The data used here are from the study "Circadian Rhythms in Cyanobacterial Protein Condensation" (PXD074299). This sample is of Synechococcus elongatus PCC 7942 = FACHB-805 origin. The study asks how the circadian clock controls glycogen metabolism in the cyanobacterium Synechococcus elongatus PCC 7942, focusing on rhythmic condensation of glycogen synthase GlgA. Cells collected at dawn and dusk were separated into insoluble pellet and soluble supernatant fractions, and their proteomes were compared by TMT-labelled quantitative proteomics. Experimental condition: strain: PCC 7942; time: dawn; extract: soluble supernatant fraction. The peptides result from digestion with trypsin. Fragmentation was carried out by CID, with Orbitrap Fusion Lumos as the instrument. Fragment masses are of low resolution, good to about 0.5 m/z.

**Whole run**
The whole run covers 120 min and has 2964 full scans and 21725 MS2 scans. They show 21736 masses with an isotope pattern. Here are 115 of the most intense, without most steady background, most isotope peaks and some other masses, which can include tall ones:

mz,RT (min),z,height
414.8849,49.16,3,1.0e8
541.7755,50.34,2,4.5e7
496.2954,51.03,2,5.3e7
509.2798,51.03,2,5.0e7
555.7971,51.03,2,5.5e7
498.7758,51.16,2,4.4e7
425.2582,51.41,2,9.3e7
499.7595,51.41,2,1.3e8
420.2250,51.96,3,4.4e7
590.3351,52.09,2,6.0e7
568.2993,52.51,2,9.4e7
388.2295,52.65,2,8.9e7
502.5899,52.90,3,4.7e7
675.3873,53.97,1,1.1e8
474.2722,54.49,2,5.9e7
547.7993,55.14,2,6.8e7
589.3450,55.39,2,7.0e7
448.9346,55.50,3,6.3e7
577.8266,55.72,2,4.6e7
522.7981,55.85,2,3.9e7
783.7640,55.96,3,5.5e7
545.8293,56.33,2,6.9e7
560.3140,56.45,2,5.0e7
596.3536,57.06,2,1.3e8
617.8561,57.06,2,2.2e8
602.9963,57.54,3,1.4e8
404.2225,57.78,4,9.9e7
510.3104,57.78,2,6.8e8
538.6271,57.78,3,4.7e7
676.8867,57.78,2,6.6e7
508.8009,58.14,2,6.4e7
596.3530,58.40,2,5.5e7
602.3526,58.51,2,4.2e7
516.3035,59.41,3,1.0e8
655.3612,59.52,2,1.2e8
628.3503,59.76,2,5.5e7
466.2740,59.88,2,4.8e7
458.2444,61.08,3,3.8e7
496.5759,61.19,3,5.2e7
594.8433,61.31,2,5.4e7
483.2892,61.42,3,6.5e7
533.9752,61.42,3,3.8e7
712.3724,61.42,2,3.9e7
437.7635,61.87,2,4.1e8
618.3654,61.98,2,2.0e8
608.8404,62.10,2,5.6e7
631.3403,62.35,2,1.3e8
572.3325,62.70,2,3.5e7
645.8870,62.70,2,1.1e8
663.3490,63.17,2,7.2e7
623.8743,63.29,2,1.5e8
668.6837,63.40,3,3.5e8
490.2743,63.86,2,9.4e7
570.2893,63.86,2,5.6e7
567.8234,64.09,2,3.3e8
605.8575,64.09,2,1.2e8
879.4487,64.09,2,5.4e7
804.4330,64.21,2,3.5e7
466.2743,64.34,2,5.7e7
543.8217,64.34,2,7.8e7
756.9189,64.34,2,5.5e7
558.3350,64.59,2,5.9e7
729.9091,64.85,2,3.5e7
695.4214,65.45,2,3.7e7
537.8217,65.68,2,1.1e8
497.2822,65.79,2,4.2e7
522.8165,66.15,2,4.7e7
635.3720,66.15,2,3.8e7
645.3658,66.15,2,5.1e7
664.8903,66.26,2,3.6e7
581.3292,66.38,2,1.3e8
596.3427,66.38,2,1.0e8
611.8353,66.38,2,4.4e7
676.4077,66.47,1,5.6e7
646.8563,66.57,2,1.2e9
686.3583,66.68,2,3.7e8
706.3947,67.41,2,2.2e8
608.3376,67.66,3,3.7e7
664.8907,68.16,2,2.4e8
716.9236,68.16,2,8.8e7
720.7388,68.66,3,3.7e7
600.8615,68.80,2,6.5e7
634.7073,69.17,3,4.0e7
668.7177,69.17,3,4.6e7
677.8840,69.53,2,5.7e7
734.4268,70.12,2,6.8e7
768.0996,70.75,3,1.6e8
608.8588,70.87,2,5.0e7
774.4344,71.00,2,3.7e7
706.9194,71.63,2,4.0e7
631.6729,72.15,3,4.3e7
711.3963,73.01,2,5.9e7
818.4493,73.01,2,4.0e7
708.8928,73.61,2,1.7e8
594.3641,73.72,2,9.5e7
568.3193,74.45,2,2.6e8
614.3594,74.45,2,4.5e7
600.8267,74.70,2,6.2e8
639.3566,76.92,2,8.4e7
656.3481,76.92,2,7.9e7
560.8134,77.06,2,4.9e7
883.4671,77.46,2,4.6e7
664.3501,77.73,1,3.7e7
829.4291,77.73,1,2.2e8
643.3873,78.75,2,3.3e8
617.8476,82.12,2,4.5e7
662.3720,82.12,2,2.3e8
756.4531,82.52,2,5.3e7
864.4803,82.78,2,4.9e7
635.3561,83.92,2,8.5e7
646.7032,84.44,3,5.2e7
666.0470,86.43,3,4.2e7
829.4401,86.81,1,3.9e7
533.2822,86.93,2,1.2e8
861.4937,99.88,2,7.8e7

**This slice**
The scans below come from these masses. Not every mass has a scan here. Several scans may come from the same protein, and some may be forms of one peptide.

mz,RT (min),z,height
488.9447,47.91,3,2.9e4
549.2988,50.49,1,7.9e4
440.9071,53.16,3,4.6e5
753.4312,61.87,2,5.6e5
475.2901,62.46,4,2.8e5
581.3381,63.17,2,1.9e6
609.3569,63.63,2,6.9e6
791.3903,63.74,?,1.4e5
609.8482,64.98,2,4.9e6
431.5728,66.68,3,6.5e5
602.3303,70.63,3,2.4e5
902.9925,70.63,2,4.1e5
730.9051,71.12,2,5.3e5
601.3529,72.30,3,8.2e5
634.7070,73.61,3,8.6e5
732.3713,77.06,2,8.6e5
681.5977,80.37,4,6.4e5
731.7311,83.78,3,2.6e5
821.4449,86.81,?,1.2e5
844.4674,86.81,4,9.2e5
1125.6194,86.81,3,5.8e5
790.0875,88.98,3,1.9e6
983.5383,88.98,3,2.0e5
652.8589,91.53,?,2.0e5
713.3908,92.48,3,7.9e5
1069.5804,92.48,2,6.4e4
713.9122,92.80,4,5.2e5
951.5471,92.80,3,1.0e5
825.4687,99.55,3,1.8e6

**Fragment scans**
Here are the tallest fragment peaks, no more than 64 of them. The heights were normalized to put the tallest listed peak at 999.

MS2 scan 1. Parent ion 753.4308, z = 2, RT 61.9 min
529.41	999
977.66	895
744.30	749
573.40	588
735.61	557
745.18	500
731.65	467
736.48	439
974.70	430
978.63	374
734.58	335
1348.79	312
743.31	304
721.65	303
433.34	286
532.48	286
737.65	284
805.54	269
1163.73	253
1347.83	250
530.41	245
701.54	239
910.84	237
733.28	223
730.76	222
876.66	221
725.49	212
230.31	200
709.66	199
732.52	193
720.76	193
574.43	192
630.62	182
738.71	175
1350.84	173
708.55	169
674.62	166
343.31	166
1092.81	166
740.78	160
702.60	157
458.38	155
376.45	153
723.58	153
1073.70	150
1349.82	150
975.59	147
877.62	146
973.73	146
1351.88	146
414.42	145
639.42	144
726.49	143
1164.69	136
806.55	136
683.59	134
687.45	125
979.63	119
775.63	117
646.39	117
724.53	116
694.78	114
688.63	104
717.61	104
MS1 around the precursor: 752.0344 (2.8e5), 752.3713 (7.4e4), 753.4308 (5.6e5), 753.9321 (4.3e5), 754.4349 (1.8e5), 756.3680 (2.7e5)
Proposed peptide: (tmt)-LADTAGSEVGK(tmt) (confidence 0.99)
Fragment assignments:
- b1, 343.31
- y1, 376.45
- b2, 414.42
- y2, 433.34
- b3, 529.41
- b3 isotope, 530.41
- y3, 532.48
- b5-H2O, 683.59
- b5, 701.54
- parent-H2O++, 744.30
- y6, 805.54
- y6 isotope, 806.55
- y7, 876.66
- y7 isotope, 877.62
- b8, 974.70
- b8 isotope, 975.59
- y8, 977.66
- y8 isotope, 978.63
- b9, 1073.70
- y9, 1092.81
- y10, 1163.73
- y10 isotope, 1164.69

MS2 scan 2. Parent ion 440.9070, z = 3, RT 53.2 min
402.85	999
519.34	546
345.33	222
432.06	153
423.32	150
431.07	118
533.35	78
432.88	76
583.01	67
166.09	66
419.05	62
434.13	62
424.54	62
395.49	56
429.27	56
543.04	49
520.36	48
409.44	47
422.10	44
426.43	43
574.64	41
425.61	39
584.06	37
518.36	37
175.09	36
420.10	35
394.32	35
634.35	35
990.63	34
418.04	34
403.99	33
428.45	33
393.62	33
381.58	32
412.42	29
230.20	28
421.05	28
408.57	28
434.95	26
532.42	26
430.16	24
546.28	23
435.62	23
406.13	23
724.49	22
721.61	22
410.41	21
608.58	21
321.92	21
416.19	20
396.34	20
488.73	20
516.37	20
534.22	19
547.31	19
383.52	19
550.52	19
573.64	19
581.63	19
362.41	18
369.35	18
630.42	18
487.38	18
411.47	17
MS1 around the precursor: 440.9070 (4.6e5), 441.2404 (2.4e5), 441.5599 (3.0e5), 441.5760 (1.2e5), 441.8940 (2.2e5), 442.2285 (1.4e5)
Proposed peptide: (tmt)-DAASTLSDRR (confidence 0.90)
Fragment assignments:
- y1, 175.09
- b1, 345.33
- b2, 416.19
- y7++, 418.04
- b3, 487.38
- y4, 533.35
- y4 isotope, 534.22
- b8, 990.63

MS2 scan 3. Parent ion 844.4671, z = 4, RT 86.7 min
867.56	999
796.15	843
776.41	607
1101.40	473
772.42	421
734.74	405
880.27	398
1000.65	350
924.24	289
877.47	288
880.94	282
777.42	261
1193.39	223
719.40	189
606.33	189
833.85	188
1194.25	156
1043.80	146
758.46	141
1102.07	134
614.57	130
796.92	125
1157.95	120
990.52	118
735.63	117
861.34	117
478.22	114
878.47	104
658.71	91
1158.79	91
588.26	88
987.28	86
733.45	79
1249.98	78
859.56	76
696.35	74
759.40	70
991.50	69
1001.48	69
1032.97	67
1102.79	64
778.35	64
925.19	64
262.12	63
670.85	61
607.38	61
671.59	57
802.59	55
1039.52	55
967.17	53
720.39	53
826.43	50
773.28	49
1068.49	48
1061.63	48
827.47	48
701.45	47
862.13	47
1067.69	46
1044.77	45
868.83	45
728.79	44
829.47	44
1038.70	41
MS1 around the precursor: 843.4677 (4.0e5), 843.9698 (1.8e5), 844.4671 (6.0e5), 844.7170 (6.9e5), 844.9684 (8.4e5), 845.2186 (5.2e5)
Proposed peptide: (tmt)-SLLASTPTQVLQPQHAALDLAITGLQTDSR (confidence 0.99)
Fragment assignments:
- y2, 262.12
- y4, 478.22
- y5-H2O, 588.26
- y5, 606.33
- y5 isotope, 607.38
- b4 or b10++, 614.57
- b5, 701.45
- y6, 719.40
- y6 isotope, 720.39
- y7-H2O, 758.46
- y7, 776.41
- y7 isotope, 777.42
- b6, 802.59
- y8, 877.47
- y8 isotope, 878.47
- b17++, 987.28
- y9, 990.52
- y9 isotope, 991.50
- b8, 1000.65
- b8 isotope, 1001.48
- b18++, 1043.80
- y10, 1061.63
- b19++, 1101.40
- b20++, 1157.95
- b21++, 1193.39
- b22++, 1249.98

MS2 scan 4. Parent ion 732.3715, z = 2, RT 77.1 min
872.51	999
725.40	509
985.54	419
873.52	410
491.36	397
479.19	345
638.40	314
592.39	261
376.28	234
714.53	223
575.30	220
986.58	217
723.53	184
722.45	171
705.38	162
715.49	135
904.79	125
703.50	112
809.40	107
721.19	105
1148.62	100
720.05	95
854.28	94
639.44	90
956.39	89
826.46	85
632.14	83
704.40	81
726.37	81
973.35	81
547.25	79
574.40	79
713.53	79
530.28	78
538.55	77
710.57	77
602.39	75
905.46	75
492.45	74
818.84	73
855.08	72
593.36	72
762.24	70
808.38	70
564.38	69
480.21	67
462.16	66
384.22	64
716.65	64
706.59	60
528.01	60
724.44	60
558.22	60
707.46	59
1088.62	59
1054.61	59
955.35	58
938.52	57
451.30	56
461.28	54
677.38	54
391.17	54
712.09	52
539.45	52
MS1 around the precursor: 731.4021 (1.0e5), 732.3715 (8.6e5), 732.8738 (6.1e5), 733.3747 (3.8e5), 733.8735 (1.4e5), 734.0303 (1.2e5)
Proposed peptide: NSNYIFSFDK(tmt) (confidence 0.99)
Fragment assignments:
- y1, 376.28
- b4-H2O, 461.28
- b4-NH3, 462.16
- b4, 479.19
- b4 isotope, 480.21
- y2, 491.36
- y2 isotope, 492.45
- b5-NH3, 575.30
- b5, 592.39
- b5 isotope, 593.36
- y8++, 632.14
- y3, 638.40
- y3 isotope, 639.44
- parent-H2O++, 723.53
- y4, 725.40
- y4 isotope, 726.37
- b7-H2O, 808.38
- b7-NH3, 809.40
- b7, 826.46
- y5, 872.51
- y5 isotope, 873.52
- b8-H2O, 955.35
- b8-NH3, 956.39
- b8, 973.35
- y6, 985.54
- y6 isotope, 986.58
- b9, 1088.62
- y7, 1148.62

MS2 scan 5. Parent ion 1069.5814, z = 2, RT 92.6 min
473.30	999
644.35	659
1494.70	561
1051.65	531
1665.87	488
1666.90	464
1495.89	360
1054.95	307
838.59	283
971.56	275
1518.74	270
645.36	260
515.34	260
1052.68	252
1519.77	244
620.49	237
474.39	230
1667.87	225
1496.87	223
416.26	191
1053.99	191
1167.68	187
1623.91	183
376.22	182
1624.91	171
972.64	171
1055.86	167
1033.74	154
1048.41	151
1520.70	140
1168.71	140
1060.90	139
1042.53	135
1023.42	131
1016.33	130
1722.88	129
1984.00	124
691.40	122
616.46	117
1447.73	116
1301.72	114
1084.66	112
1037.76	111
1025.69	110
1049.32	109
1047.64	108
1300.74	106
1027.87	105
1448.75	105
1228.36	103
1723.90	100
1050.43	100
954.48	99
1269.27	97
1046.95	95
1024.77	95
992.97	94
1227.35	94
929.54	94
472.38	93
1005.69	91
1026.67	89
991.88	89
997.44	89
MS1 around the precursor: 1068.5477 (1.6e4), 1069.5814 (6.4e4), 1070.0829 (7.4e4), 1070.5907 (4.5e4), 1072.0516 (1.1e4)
Proposed peptide: (tmt)-WVEPTELSEFAFPK(tmt) (confidence 0.99)
Fragment assignments:
- y1, 376.22
- b1, 416.26
- y2, 473.30
- y2 isotope, 474.39
- b2, 515.34
- a3, 616.46
- y3, 620.49
- b3, 644.35
- b3 isotope, 645.36
- y4, 691.40
- y5, 838.59
- b6-NH3, 954.48
- b6, 971.56
- b6 isotope, 972.64
- parent-H2O++, 1060.90
- b7, 1084.66
- y8, 1167.68
- y8 isotope, 1168.71
- b9, 1300.74
- b10, 1447.73
- b10 isotope, 1448.75
- y11, 1494.70
- y11 isotope, 1495.89
- b11, 1518.74
- b11 isotope, 1519.77
- y12, 1623.91
- y12 isotope, 1624.91
- b12, 1665.87
- b12 isotope, 1666.90
- y13, 1722.88
- y13 isotope, 1723.90

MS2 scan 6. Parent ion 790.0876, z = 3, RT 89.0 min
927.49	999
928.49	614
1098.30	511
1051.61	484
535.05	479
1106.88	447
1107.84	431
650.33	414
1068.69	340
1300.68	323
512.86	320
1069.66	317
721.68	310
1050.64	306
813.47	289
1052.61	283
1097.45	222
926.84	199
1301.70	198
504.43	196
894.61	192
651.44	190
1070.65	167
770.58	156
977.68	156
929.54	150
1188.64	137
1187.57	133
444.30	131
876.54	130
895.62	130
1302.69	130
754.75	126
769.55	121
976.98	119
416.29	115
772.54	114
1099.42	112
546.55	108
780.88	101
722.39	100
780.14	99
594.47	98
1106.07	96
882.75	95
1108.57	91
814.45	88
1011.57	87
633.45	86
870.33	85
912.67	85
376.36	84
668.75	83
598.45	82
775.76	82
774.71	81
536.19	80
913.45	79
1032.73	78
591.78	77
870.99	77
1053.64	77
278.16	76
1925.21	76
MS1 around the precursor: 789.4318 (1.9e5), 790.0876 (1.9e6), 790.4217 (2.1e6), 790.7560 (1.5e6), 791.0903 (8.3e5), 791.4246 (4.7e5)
Proposed peptide: (tmt)-GESFYNPYLPAIVEDLRR (confidence 0.90)
Fragment assignments:
- b2, 416.29
- y3, 444.30
- b7++, 512.86
- y9++, 535.05
- y10++, 591.78
- b8++, 594.47
- b4, 650.33
- b4 isotope, 651.44
- y12++, 721.68
- y13-H2O++ or y6-H2O, 769.55
- b5, 813.47
- b5 isotope, 814.45
- b6, 927.49
- b6 isotope, 928.49
- y16++, 976.98
- y17-H2O++, 1032.73
- y9-NH3, 1051.61
- y9-NH3 isotope, 1052.61
- y9, 1068.69
- b17++, 1097.45
- b8, 1187.57
- b9, 1300.68
- b9 isotope, 1301.70

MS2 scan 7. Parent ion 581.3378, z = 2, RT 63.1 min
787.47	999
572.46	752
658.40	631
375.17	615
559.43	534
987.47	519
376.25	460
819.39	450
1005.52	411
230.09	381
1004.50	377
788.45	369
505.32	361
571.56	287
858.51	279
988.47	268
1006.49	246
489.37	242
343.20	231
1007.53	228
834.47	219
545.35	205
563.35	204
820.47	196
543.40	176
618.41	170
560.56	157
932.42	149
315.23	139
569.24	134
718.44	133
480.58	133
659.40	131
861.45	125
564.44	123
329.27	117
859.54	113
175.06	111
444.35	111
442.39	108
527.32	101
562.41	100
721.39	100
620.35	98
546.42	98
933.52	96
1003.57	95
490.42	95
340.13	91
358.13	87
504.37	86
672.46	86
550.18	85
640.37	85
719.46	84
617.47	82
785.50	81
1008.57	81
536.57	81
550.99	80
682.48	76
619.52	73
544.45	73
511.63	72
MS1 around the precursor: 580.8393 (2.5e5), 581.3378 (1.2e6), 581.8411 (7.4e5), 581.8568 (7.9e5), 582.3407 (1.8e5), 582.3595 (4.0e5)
Proposed peptide: (tmt)-LTTIEAER (confidence 0.99)
Fragment assignments:
- y1, 175.06
- a1, 315.23
- b1, 343.20
- y3-NH3, 358.13
- y3, 375.17
- b2, 444.35
- b3-H2O, 527.32
- b3, 545.35
- b3 isotope, 546.42
- parent-H2O++, 572.46
- b4-H2O, 640.37
- b4, 658.40
- b4 isotope, 659.40
- y6, 718.44
- b5, 787.47
- b5 isotope, 788.45
- y7, 819.39
- y7 isotope, 820.47
- b6, 858.51
- b6 isotope, 859.54
- b7, 987.47
- b7 isotope, 988.47

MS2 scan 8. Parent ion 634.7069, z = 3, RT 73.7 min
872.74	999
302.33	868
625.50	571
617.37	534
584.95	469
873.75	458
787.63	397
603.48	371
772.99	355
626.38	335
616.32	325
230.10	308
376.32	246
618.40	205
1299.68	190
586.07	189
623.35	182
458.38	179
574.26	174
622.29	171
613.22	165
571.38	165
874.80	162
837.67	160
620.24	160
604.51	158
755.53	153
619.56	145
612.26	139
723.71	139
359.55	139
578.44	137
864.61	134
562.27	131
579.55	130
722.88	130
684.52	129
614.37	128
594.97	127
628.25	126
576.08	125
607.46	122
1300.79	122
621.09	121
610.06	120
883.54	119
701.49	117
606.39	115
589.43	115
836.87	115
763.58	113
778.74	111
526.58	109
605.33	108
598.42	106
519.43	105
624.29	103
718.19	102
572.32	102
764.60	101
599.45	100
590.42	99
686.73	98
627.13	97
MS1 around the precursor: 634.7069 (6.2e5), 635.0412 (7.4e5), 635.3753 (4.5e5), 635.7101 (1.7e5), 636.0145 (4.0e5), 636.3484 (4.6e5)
Proposed peptide: (tmt)-VELLAQATEDARK(tmt) (confidence 0.99)
Fragment assignments:
- y3++, 302.33
- y1, 376.32
- b2, 458.38
- b8-H2O++ or y12-H2O+++, 519.43
- b3, 571.38
- y8++, 574.26
- y3, 603.48
- y3 isotope, 604.51
- y9++, 610.06
- b4, 684.52
- y4-NH3, 701.49
- y11++, 722.88
- b5, 755.53
- y12++, 787.63
- b6, 883.54
- b10, 1299.68
- b10 isotope, 1300.79

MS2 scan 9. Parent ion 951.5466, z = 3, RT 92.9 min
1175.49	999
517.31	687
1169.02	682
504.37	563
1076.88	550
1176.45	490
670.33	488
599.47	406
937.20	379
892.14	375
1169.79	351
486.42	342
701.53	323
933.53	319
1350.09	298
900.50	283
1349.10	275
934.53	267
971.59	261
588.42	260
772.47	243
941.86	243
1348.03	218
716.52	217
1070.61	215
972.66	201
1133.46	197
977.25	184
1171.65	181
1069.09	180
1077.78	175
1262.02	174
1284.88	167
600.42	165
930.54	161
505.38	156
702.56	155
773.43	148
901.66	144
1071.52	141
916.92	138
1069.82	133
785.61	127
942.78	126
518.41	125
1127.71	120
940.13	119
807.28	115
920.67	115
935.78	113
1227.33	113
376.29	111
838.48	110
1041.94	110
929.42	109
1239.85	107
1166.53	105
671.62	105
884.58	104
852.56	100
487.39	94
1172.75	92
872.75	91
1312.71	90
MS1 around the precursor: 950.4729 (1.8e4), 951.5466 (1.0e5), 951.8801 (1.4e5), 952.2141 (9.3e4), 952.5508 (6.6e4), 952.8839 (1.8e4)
Proposed peptide: (tmt)-TADAIAQAVGITQVLAEVRPDQK(tmt) (confidence 0.99)
Fragment assignments:
- y1, 376.29
- y2, 504.37
- y2 isotope, 505.38
- b3, 517.31
- b3 isotope, 518.41
- b4, 588.42
- b12++, 671.62
- b5, 701.53
- b5 isotope, 702.56
- y4, 716.52
- b6, 772.47
- b6 isotope, 773.43
- y12++, 807.28
- y14++, 892.14
- b7, 900.50
- b7 isotope, 901.66
- y15++ or b17++, 941.86
- y6 or b8, 971.59
- y16++, 977.25
- b19++, 1069.09
- b9, 1070.61
- b9 isotope, 1071.52
- y18++, 1076.88
- b10, 1127.71
- y19++, 1133.46
- y20++, 1169.02
- y8, 1171.65
- y8 isotope, 1172.75
- b21++, 1175.49
- y22++, 1262.02
- y9, 1284.88

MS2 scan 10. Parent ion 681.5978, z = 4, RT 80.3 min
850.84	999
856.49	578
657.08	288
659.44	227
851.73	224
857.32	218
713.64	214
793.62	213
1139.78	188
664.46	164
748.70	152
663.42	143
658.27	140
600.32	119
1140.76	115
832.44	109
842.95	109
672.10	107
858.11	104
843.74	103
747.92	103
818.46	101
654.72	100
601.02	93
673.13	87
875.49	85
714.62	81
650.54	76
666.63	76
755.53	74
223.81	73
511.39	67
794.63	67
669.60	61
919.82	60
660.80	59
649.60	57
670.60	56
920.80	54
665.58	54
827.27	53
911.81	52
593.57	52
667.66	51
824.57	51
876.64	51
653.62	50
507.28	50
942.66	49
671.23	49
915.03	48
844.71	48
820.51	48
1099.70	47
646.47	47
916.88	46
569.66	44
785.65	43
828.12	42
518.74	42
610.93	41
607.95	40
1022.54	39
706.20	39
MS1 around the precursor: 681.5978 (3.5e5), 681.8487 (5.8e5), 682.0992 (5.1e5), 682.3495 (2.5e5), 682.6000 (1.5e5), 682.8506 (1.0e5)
Proposed peptide: (tmt)-AARPFIQGELIC(cam)VFGC(cam)GGDRDR (confidence 0.99)
Fragment assignments:
- y3++, 223.81
- b7++, 507.28
- y5-H2O or b9++, 600.32
- b10++, 657.08
- b11++, 713.64
- b5-NH3, 755.53
- b12++, 793.62
- y14-H2O++ or y7-NH3, 818.46
- b13++, 842.95
- b21+++, 850.84
- y8-NH3, 875.49
- y8-NH3 isotope, 876.64
- y16++, 919.82
- b19++, 1139.78

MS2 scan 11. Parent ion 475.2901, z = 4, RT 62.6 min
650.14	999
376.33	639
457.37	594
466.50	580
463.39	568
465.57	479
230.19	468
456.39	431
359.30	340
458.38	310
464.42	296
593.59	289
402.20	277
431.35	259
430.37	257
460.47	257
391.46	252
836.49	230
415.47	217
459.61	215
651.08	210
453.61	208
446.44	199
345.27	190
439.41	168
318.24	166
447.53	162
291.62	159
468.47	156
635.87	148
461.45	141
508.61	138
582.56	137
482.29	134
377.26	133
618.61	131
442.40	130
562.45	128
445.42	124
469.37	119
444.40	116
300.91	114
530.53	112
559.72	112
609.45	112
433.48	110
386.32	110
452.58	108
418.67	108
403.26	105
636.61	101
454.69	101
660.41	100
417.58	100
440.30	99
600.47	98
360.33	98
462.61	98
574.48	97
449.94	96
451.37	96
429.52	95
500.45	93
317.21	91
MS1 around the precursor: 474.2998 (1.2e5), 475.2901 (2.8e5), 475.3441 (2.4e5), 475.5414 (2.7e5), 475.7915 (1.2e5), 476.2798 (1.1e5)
Proposed peptide: (tmt)-ANFTAVRPVIHSK(tmt) (confidence 0.99)
Fragment assignments:
- y1, 376.33
- y1 isotope, 377.26
- b6++, 417.58
- y2, 463.39
- b3, 562.45
- b9++, 593.59
- y3, 600.47
- y9++, 618.61
- b10++, 650.14

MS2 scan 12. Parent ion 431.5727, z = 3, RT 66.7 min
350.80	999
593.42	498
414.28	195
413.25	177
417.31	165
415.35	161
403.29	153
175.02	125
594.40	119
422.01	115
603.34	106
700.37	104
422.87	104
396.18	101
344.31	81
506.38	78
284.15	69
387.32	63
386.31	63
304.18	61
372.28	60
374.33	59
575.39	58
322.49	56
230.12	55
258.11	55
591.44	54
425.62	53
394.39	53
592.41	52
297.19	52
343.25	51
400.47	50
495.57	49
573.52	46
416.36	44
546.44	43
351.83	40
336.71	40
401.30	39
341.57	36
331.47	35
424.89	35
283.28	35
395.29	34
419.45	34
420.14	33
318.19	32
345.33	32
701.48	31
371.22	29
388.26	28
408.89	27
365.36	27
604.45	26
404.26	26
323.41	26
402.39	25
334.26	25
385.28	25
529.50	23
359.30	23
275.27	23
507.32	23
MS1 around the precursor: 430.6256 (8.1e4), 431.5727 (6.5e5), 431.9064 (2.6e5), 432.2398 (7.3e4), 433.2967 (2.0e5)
Proposed peptide: (tmt)-YLSPGELER (confidence 0.99)
Fragment assignments:
- y1, 175.02
- y2, 304.18
- y6++, 350.80
- y3, 417.31
- b2, 506.38
- b2 isotope, 507.32
- b3-H2O, 575.39
- b3, 593.42
- b3 isotope, 594.40
- y5, 603.34
- y5 isotope, 604.45
- y6, 700.37
- y6 isotope, 701.48

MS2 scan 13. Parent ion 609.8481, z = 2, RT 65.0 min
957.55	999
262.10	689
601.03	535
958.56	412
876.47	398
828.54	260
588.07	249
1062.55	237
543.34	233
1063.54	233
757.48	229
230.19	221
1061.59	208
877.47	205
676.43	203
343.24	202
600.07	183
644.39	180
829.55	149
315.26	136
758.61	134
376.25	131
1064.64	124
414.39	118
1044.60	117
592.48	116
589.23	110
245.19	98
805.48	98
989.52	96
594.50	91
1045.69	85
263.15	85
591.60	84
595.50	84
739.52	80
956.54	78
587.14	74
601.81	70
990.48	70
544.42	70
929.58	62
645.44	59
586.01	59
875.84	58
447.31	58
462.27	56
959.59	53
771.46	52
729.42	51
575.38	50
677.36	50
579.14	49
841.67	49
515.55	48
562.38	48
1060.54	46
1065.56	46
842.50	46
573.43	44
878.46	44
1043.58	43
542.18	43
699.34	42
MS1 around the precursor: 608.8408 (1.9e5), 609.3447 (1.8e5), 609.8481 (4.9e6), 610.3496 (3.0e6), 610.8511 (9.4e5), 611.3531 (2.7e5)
Proposed peptide: (tmt)-IAQ(deam)TIAESR (confidence 0.99)
Fragment assignments:
- y2-NH3, 245.19
- y2, 262.10
- a1, 315.26
- b1, 343.24
- b2, 414.39
- y4, 462.27
- b3, 543.34
- b3 isotope, 544.42
- y5, 575.38
- parent-H2O++, 601.03
- b4, 644.39
- b4 isotope, 645.44
- y6, 676.43
- y6 isotope, 677.36
- b5-H2O, 739.52
- b5, 757.48
- b5 isotope, 758.61
- y7, 805.48
- b6, 828.54
- b6 isotope, 829.55
- y8, 876.47
- y8 isotope, 877.47
- a7, 929.58
- b7, 957.55
- b7 isotope, 958.56
- b8, 1044.60
- b8 isotope, 1045.69

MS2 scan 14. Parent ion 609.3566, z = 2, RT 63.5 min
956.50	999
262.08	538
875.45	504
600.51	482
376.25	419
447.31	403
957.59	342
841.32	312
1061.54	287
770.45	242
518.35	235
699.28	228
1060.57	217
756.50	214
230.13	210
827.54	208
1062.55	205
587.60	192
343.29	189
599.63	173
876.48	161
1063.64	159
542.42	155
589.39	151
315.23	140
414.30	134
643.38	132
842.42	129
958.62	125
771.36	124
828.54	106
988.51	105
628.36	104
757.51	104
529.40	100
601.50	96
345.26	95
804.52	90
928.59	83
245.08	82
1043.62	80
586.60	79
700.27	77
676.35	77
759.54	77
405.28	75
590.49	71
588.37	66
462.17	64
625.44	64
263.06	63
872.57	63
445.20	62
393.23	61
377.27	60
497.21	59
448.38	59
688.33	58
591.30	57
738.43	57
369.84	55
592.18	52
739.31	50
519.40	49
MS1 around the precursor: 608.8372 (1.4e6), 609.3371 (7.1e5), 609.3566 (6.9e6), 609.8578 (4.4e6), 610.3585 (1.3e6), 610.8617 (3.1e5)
Against scan 13, the neutral mass is about 0.98 Da lighter. Recurring here: scan 13's b1, b2, y2, y4 and y6.
Proposed peptide: (tmt)-IAQTIAESR (confidence 0.99)
Fragment assignments:
- y2-NH3, 245.08
- y2, 262.08
- a1, 315.23
- b1, 343.29
- b2, 414.30
- y4-NH3, 445.20
- y4, 462.17
- b3, 542.42
- parent-H2O++, 600.51
- b4-H2O, 625.44
- b4, 643.38
- y6, 676.35
- b5-H2O, 738.43
- b5, 756.50
- b5 isotope, 757.51
- y7, 804.52
- b6, 827.54
- b6 isotope, 828.54
- y8, 875.45
- y8 isotope, 876.48
- a7, 928.59
- b7, 956.50
- b7 isotope, 957.59
- b8, 1043.62

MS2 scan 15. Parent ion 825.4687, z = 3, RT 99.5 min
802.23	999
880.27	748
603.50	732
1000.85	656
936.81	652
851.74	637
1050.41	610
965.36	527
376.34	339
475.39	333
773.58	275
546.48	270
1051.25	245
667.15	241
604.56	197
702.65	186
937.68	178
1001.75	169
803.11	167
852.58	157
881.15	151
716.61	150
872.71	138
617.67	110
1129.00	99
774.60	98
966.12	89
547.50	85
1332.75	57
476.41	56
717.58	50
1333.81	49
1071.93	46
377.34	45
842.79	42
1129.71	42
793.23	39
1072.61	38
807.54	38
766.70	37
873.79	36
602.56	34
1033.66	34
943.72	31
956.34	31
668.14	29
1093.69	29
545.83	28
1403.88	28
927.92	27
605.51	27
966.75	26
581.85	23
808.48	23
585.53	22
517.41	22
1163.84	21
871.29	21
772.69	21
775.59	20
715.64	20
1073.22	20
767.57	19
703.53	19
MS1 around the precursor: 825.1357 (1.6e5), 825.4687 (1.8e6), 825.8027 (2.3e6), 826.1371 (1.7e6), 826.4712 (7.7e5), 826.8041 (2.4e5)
Proposed peptide: (tmt)-SETPEFIEAVAQAVGLGAVK(tmt) (confidence 0.99)
Fragment assignments:
- y1, 376.34
- y1 isotope, 377.34
- y2, 475.39
- y2 isotope, 476.41
- y3, 546.48
- y3 isotope, 547.50
- y4-H2O, 585.53
- y4, 603.50
- y4 isotope, 604.56
- b9++, 617.67
- b10++, 667.15
- b11++, 702.65
- y5, 716.61
- y5 isotope, 717.58
- b12++, 766.70
- y6, 773.58
- y6 isotope, 774.60
- b13++, 802.23
- y15++ or b14++, 851.74
- y7, 872.71
- y7 isotope, 873.79
- b15++, 880.27
- b16++, 936.81
- y8, 943.72
- b17++, 965.36
- b18++, 1000.85
- b7, 1033.66
- b19++, 1050.41
- b10, 1332.75
- b10 isotope, 1333.81
- b11, 1403.88

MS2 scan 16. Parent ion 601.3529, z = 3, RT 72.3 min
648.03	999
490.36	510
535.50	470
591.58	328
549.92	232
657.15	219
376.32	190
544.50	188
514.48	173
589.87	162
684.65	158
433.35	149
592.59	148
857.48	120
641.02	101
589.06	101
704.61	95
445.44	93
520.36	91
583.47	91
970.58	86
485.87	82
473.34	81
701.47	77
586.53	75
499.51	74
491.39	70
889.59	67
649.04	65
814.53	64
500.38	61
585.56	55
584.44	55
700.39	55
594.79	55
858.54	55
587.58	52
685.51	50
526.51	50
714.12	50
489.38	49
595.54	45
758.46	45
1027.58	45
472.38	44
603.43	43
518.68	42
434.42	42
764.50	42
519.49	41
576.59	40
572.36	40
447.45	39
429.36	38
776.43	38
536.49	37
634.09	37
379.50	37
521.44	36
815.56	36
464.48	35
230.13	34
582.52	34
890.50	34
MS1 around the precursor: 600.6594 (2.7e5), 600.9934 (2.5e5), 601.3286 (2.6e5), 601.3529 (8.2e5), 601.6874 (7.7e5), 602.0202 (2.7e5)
Proposed peptide: (tmt)-QVGDEVIGATLNK(tmt) (confidence 0.99)
Fragment assignments:
- y1, 376.32
- y2-H2O, 472.38
- y7++ or y2-NH3, 473.34
- b7++, 485.87
- y2, 490.36
- y2 isotope, 491.39
- b8++ or b3, 514.48
- b9++, 549.92
- b10-H2O++, 591.58
- y3, 603.43
- b11-H2O++, 648.03
- b11++, 657.15
- y4, 704.61
- y6-H2O, 814.53
- b6, 857.48
- b6 isotope, 858.54
- b7, 970.58
- b8, 1027.58

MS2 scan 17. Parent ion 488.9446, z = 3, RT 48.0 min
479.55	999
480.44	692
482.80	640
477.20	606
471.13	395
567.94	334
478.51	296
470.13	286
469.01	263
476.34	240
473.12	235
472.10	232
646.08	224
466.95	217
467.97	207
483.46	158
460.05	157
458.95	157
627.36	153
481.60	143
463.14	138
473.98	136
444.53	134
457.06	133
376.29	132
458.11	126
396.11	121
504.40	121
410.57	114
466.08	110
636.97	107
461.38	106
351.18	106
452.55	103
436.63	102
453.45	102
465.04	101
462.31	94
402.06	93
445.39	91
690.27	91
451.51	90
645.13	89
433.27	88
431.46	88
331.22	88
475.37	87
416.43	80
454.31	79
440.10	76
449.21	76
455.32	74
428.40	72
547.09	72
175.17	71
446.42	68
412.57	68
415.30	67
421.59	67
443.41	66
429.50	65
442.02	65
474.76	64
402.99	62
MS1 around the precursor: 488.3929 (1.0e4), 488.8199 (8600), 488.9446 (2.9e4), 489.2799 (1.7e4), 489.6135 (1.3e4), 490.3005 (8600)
Proposed peptide: (tmt)-K(tmt)SEESDRR (confidence 0.85) / another sequence or form (confidence 0.15)
Fragment assignments:
- y1, 175.17
- y2, 331.22
- y6++, 396.11
- b4++, 466.95
- parent-H2O+++, 482.80
- b6++, 567.94
- b7++, 646.08

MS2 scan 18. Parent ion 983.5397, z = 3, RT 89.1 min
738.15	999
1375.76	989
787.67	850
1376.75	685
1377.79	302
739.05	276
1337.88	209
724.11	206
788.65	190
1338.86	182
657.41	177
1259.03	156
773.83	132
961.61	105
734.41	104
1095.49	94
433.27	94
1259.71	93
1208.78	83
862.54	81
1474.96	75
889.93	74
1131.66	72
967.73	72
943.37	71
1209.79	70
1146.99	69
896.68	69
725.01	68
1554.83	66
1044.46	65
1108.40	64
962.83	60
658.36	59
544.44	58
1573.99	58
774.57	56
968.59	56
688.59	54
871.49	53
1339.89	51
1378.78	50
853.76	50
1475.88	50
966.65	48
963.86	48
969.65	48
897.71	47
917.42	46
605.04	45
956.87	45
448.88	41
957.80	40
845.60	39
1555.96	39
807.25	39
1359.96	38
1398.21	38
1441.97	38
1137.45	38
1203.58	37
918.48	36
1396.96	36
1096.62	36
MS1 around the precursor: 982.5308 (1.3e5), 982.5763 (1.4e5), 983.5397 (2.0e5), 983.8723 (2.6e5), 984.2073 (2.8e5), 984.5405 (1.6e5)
Proposed peptide: (tmt)-AGWLPAAAQIEHVPFGLVQGEDGK(tmt) (confidence 0.99)
Fragment assignments:
- y2, 433.27
- b3, 544.44
- b4, 657.41
- b4 isotope, 658.36
- y11++, 688.59
- y5, 734.41
- y12++ or b12++, 738.15
- b13++, 787.67
- y6, 862.54
- b7, 896.68
- b7 isotope, 897.71
- y7, 961.61
- b8, 967.73
- b8 isotope, 968.59
- b9, 1095.49
- b9 isotope, 1096.62
- b19++, 1108.40
- y9, 1131.66
- b10, 1208.78
- b10 isotope, 1209.79
- b22++, 1259.03
- b11, 1337.88
- b11 isotope, 1338.86
- y11, 1375.76
- y11 isotope, 1376.75
- b13, 1573.99

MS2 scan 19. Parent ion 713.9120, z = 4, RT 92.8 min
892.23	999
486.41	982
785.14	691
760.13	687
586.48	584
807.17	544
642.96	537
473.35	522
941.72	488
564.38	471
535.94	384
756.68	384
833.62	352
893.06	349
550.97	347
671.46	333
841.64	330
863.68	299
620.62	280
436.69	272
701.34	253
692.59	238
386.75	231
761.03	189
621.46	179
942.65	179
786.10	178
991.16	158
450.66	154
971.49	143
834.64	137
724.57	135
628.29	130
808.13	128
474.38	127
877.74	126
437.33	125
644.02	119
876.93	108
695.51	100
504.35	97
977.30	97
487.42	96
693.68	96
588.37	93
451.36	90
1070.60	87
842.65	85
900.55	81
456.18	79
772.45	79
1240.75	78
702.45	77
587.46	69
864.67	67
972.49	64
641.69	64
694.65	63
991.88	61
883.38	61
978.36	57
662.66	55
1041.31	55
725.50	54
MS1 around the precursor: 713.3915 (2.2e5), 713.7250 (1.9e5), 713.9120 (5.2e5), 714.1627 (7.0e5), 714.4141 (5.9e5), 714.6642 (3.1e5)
The same neutral mass as scan 9, at another charge and at about the same time. The peaks in common include that scan's b6, b7, b9, b12++, y2, y12++, y14++ and y16++.
Proposed peptide: (tmt)-TADAIAQAVGITQVLAEVRPDQK(tmt) (confidence 0.99)
Fragment assignments:
- y5++, 436.69
- y2, 504.35
- y7++, 550.97
- y8++, 586.48
- b4, 588.37
- y15+++, 628.29
- y9++, 642.96
- b12-H2O++, 662.66
- b12++, 671.46
- y10++, 692.59
- b5, 701.34
- b5 isotope, 702.45
- y11++, 756.68
- b6, 772.45
- b14++, 785.14
- y12++, 807.17
- b15++ or y22+++, 841.64
- y13++, 863.68
- b16++, 876.93
- y14++, 892.23
- b7, 900.55
- y15++ or b17++, 941.72
- y6 or b8, 971.49
- y16++, 977.30
- b18++, 991.16
- y17++, 1041.31
- b9, 1070.60
- b11, 1240.75

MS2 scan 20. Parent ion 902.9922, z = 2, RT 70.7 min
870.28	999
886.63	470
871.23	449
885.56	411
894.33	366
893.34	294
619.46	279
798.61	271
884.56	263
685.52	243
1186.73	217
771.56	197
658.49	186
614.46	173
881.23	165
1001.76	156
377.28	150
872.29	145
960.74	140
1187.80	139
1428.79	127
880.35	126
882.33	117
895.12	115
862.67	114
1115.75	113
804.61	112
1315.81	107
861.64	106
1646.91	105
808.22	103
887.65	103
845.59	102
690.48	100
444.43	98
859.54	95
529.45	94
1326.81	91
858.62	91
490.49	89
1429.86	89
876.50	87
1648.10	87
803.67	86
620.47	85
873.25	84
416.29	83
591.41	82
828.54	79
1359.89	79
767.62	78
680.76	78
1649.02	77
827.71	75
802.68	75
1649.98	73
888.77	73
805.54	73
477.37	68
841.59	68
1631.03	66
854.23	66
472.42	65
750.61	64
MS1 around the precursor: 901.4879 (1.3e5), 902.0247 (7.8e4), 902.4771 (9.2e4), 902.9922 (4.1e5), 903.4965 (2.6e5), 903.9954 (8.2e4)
Proposed peptide: (tmt)-FLEANGVQATEIQR (confidence 0.99)
Fragment assignments:
- b1, 377.28
- y3, 416.29
- b2-H2O, 472.42
- b2, 490.49
- a3, 591.41
- b3, 619.46
- b3 isotope, 620.47
- y12++, 658.49
- b4, 690.48
- b5, 804.61
- b5 isotope, 805.54
- y7-NH3, 828.54
- y7, 845.59
- b6, 861.64
- parent-H2O++, 894.33
- b7, 960.74
- y9, 1001.76
- y10, 1115.75
- y11, 1186.73
- y11 isotope, 1187.80
- y12, 1315.81
- y13, 1428.79
- y13 isotope, 1429.86
- b13, 1631.03

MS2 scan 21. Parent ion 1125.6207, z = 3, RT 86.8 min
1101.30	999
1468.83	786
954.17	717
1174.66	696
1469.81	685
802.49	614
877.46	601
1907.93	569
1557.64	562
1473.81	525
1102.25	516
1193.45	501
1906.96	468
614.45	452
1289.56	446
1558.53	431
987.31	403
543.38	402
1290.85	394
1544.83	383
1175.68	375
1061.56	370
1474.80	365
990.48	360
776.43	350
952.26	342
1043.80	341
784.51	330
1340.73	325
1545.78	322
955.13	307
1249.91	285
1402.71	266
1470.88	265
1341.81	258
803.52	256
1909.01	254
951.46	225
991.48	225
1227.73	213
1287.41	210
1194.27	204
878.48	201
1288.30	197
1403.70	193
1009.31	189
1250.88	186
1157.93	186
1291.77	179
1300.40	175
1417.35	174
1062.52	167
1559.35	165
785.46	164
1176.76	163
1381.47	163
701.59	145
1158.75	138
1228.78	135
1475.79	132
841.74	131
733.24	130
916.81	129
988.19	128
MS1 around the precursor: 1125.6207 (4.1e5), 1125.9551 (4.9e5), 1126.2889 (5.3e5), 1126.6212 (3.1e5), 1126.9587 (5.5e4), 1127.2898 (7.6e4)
Same neutral mass as scan 3, at another charge and at about the same time. The peaks in common include that scan's b19++, b20++, b21++, b22++, y7, y8, y9 and y10.
Proposed peptide: (tmt)-SLLASTPTQVLQPQHAALDLAITGLQTDSR (confidence 0.99)
Fragment assignments:
- b3, 543.38
- b4, 614.45
- b5, 701.59
- y7, 776.43
- b6-H2O, 784.51
- b6-H2O isotope, 785.46
- b6, 802.49
- b6 isotope, 803.52
- y16++, 841.74
- y8, 877.46
- y8 isotope, 878.48
- b16++, 951.46
- y18++, 954.17
- b17++, 987.31
- y9, 990.48
- y9 isotope, 991.48
- b18++, 1043.80
- y10, 1061.56
- y10 isotope, 1062.52
- b19++, 1101.30
- b20++, 1157.93
- y11, 1174.66
- y11 isotope, 1175.68
- b21++, 1193.45
- b10, 1227.73
- b10 isotope, 1228.78
- b22++, 1249.91
- y24++, 1287.41
- y12, 1289.56
- b23++, 1300.40
- b11, 1340.73
- b11 isotope, 1341.81
- y26++, 1381.47
- y13, 1402.71
- y13 isotope, 1403.70
- b12, 1468.83
- b12 isotope, 1469.81
- y14, 1473.81
- y14 isotope, 1474.80
- y15, 1544.83
- y15 isotope, 1545.78
- b28++, 1557.64
- y18, 1906.96
- y18 isotope, 1907.93

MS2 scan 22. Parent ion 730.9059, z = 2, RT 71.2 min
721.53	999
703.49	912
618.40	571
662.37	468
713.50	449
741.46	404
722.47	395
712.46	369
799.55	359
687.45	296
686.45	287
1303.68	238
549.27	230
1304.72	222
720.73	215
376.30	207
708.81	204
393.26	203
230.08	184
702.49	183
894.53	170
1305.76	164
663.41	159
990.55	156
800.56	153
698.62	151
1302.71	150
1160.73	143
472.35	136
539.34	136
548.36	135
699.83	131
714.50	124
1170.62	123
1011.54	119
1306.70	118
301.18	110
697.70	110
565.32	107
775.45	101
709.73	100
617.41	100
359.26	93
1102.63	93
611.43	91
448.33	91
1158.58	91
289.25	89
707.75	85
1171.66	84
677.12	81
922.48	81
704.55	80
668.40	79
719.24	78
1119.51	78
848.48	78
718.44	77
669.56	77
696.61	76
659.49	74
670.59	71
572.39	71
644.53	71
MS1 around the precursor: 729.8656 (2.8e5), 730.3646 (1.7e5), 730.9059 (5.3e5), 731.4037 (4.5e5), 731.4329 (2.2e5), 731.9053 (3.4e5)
Proposed peptide: (tmt)-ESTDIFYK(tmt) (confidence 0.99)
Fragment assignments:
- b1, 359.26
- y1, 376.30
- y2, 539.34
- b4-H2O, 644.53
- b4, 662.37
- b4 isotope, 663.41
- y3-H2O, 668.40
- y3, 686.45
- parent-H2O++, 721.53
- b5, 775.45
- y4, 799.55
- y4 isotope, 800.56
- b6, 922.48
- y7, 1102.63

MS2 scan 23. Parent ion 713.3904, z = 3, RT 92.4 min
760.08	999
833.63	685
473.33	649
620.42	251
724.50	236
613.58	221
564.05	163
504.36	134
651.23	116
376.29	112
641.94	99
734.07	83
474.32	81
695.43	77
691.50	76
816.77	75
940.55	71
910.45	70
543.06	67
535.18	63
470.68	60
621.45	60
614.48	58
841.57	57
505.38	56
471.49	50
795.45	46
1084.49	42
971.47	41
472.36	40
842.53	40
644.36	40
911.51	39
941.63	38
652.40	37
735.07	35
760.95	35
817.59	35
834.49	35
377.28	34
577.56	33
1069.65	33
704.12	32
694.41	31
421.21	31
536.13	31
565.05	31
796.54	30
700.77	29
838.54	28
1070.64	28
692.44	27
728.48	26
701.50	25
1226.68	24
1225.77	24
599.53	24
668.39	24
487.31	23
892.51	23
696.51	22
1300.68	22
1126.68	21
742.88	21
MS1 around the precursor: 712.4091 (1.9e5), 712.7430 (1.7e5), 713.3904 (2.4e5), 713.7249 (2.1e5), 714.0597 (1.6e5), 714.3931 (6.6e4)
Same neutral mass as scan 5, in a different charge state and at about the same time. The peaks in common include scan 5's b6, b7, b9, y1, y2, y3, y4 and y5.
Proposed peptide: (tmt)-WVEPTELSEFAFPK(tmt) (confidence 0.99)
Fragment assignments:
- y1, 376.29
- y1 isotope, 377.28
- y2, 473.33
- y2 isotope, 474.32
- a2, 487.31
- y3, 620.42
- y3 isotope, 621.45
- b9-H2O++, 641.94
- b3, 644.36
- b9++, 651.23
- y4, 691.50
- y4 isotope, 692.44
- b10++, 724.50
- b11++, 760.08
- b12++, 833.63
- y5, 838.54
- b6, 971.47
- b7, 1084.49
- b9, 1300.68

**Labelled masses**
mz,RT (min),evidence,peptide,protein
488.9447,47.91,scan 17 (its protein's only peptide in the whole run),(tmt)-K(tmt)SEESDRR,DUF3352 domain-containing protein (Q31QM3) (rests on one peptide)
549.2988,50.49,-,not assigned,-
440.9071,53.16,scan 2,(tmt)-DAASTLSDRR,smc
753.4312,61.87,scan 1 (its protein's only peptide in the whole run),(tmt)-LADTAGSEVGK(tmt),TIGR00297 family protein (Q31RN0) (rests on one peptide)
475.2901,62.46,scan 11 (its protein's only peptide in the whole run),(tmt)-ANFTAVRPVIHSK(tmt),thioredoxin-dependent peroxiredoxin (Q31QJ5) (rests on one peptide)
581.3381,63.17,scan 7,(tmt)-LTTIEAER,smc
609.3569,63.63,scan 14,(tmt)-IAQTIAESR,apcA
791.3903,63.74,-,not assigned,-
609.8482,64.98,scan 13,(tmt)-IAQ(deam)TIAESR,apcA
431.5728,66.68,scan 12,(tmt)-YLSPGELER,apcA
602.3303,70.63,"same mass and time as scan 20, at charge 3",(tmt)-FLEANGVQATEIQR,SIMPL domain-containing protein (Q31KR3)
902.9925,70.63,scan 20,(tmt)-FLEANGVQATEIQR,SIMPL domain-containing protein (Q31KR3)
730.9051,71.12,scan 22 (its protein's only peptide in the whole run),(tmt)-ESTDIFYK(tmt),Thiosulphate-binding protein (Q31MG7) (rests on one peptide)
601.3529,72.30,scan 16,(tmt)-QVGDEVIGATLNK(tmt),pacS
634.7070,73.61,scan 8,(tmt)-VELLAQATEDARK(tmt),SIMPL domain-containing protein (Q31KR3)
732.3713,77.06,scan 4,NSNYIFSFDK(tmt),argS
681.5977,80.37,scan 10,(tmt)-AARPFIQGELIC(cam)VFGC(cam)GGDRDR,murE
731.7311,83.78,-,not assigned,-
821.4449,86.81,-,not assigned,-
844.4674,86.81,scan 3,(tmt)-SLLASTPTQVLQPQHAALDLAITGLQTDSR,murE
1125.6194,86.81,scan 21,(tmt)-SLLASTPTQVLQPQHAALDLAITGLQTDSR,murE
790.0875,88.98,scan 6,(tmt)-GESFYNPYLPAIVEDLRR,argS
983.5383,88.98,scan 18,(tmt)-AGWLPAAAQIEHVPFGLVQGEDGK(tmt),argS
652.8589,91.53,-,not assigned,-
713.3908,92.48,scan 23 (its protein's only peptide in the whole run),(tmt)-WVEPTELSEFAFPK(tmt),Adenine DNA glycosylase (Q31QG4) (rests on one peptide)
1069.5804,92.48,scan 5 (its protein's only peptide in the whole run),(tmt)-WVEPTELSEFAFPK(tmt),Adenine DNA glycosylase (Q31QG4) (rests on one peptide)
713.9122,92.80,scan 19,(tmt)-TADAIAQAVGITQVLAEVRPDQK(tmt),pacS
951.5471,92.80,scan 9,(tmt)-TADAIAQAVGITQVLAEVRPDQK(tmt),pacS
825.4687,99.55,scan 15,(tmt)-SETPEFIEAVAQAVGLGAVK(tmt),argS

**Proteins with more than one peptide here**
- Scans 2 and 7: 2 peptides of Chromosome partition protein Smc (smc, Q5N0D2). These scans cover residues 733-742 and 1025-1032 of its 1195 residues.
- Scans 3, 10 and 21: 2 peptides of UDP-N-acetylmuramoyl-L-alanyl-D-glutamate--2,6-diaminopimelate ligase (murE, Q31N55). These scans cover residues 5-34 and 371-392 of its 497 residues.
- Scans 4, 6, 15 and 18: 4 peptides of Arginine--tRNA ligase (argS, Q8KPU9). These scans cover residues 261-278, 359-382, 419-438 and 447-456 of its 584 residues.
- Scans 8 and 20: 2 peptides of SIMPL domain-containing protein (Synpcc7942_2326, Q31KR3). These scans cover residues 91-104 and 178-190 of its 250 residues.
- Scans 9, 16 and 19: 2 peptides of Probable copper-transporting ATPase PacS (pacS, P37279). These scans cover residues 296-308 and 593-615 of its 747 residues.
- Scans 12, 13 and 14: 2 peptides of Allophycocyanin alpha chain (apcA, P06112). These scans cover residues 17-25 and 39-47 of its 161 residues.